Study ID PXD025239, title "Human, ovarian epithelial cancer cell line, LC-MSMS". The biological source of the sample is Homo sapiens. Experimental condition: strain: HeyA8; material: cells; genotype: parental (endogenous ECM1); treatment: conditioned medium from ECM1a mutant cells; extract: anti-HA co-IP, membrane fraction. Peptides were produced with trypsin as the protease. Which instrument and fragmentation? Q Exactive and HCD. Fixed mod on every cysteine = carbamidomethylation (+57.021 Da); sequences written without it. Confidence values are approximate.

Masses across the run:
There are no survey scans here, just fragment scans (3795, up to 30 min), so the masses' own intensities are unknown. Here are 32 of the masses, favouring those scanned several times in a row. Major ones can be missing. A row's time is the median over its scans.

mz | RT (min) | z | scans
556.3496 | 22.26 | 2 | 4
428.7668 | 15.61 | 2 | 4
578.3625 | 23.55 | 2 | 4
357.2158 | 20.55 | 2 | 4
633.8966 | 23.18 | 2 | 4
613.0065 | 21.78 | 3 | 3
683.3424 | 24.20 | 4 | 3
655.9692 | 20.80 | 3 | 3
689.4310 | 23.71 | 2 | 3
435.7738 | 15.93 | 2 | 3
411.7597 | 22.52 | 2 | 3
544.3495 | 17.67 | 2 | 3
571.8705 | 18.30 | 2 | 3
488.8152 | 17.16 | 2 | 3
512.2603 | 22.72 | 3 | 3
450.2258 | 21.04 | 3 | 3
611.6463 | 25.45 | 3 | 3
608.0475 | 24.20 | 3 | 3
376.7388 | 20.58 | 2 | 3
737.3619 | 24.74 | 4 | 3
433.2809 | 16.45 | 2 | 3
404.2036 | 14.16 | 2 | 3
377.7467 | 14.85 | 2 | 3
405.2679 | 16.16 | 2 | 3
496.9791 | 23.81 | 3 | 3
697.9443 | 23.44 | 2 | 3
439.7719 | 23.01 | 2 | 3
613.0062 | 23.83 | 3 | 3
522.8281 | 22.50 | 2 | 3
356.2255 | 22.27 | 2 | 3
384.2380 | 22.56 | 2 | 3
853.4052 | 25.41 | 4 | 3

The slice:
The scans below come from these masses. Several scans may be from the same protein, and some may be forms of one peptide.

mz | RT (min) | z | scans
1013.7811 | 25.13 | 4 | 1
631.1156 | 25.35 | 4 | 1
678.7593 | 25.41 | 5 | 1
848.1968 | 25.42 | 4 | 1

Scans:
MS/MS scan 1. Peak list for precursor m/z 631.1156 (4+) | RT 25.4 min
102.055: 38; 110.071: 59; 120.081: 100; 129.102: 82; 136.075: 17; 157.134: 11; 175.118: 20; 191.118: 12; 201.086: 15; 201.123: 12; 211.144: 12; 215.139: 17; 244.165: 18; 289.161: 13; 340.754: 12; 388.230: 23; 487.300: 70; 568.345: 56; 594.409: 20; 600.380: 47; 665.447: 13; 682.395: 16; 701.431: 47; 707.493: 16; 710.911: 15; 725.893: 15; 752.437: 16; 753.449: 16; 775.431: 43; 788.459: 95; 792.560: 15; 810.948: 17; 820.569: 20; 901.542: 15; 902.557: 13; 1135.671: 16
Assigned peaks: y1 +R (175.118) | y2 +N (289.161) | b5 (594.409) | b6 +I (707.493) | b7 +I (820.569) | b10 +AED (1135.671) | b10++ (568.345) | E immonium (102.055)
Proposed peptides:
- RKPLVIIAEDVDGEALSTLVLNR (confidence 0.90)

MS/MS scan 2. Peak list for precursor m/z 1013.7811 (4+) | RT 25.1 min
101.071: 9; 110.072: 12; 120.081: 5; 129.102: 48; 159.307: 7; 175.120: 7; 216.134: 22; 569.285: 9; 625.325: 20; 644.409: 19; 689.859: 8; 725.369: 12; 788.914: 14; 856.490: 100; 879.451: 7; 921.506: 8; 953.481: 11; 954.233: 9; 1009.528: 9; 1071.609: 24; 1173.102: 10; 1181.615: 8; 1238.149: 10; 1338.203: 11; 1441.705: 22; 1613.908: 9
Assigned peaks: y1 +R (175.120) | y6 (644.409) | y8 +PD (856.490) | y10 +SK (1071.609) | y21++ (1181.615) | y22++ +I (1238.149) | b7 (879.451) | b10++ +QEL (625.325) | b13++ +QAQ (788.914) | y21-NH3++ (1173.102) | internal SK (216.134) | Q immonium (101.071) | H immonium (110.072)
Proposed peptides:
- KLHEEEIQELQAQIQEQHVQIDVDVSKPDLTAALR selected as M+1 (confidence 0.20)
- KLHEEEIQELQAQIQEQ[Deamidated]HVQIDVDVSKPDLTAALR (confidence 0.10)
- KLHEEEIQELQAQIQEQHVQ[Deamidated]IDVDVSKPDLTAALR (confidence 0.10)
- KLHEEEIQELQAQIQ[Deamidated]EQHVQIDVDVSKPDLTAALR (confidence 0.05)

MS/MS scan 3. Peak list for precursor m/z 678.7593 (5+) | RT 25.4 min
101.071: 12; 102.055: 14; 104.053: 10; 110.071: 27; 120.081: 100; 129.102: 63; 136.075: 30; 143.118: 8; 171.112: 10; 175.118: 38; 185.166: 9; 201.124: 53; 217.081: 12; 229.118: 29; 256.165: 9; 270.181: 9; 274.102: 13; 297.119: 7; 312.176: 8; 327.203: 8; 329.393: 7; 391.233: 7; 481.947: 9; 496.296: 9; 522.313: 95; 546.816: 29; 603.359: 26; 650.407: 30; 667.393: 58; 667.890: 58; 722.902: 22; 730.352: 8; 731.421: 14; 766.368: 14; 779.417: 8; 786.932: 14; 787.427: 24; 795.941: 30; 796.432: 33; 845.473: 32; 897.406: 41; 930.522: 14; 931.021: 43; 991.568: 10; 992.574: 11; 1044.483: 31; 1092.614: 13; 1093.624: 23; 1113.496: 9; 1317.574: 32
Assigned peaks: y1 +R (175.118) | y2 +H (312.176) | y6 (731.421) | y16++ (796.432) | y16-H2O++ (787.427) | a1 (101.071) | M immonium (104.053) | H immonium (110.071)
Proposed peptides:
- QGPGPGGPKGGKMPGGPKPGGGPGLSTPGGHPKPPHR selected as M+2 (confidence 0.60)

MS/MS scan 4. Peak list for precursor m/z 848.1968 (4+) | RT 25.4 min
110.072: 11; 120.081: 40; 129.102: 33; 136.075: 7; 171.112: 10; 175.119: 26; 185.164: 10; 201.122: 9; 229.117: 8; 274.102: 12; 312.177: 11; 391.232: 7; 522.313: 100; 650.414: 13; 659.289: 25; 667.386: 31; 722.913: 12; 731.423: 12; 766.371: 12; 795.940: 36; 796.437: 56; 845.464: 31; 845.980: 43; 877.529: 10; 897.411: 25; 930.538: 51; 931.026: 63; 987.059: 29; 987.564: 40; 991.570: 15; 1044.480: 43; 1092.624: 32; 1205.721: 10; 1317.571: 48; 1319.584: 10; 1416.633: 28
Assigned peaks: y1 +R (175.119) | y2 +H (312.177) | y6 (731.423) | y16++ (796.437) | H immonium (110.072)
Proposed peptides:
- QGPGPGGPKGGKMPGGPKPGGGPGLSTPGGHPKPPHR selected as M+2 (confidence 0.60)

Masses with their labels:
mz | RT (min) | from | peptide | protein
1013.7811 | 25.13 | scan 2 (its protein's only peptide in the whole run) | KLHEEEIQELQAQIQEQHVQIDVDVSKPDLTAALR selected as M+1 (only a guess) | VIM, if the peptide is right (rests on one peptide)
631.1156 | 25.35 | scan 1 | RKPLVIIAEDVDGEALSTLVLNR | HSPD1
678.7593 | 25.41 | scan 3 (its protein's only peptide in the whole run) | QGPGPGGPKGGKMPGGPKPGGGPGLSTPGGHPKPPHR selected as M+2 (uncertain) | SFPQ, if the peptide is right (rests on one peptide)
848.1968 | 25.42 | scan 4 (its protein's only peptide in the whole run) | QGPGPGGPKGGKMPGGPKPGGGPGLSTPGGHPKPPHR selected as M+2 (uncertain) | SFPQ, if the peptide is right (rests on one peptide)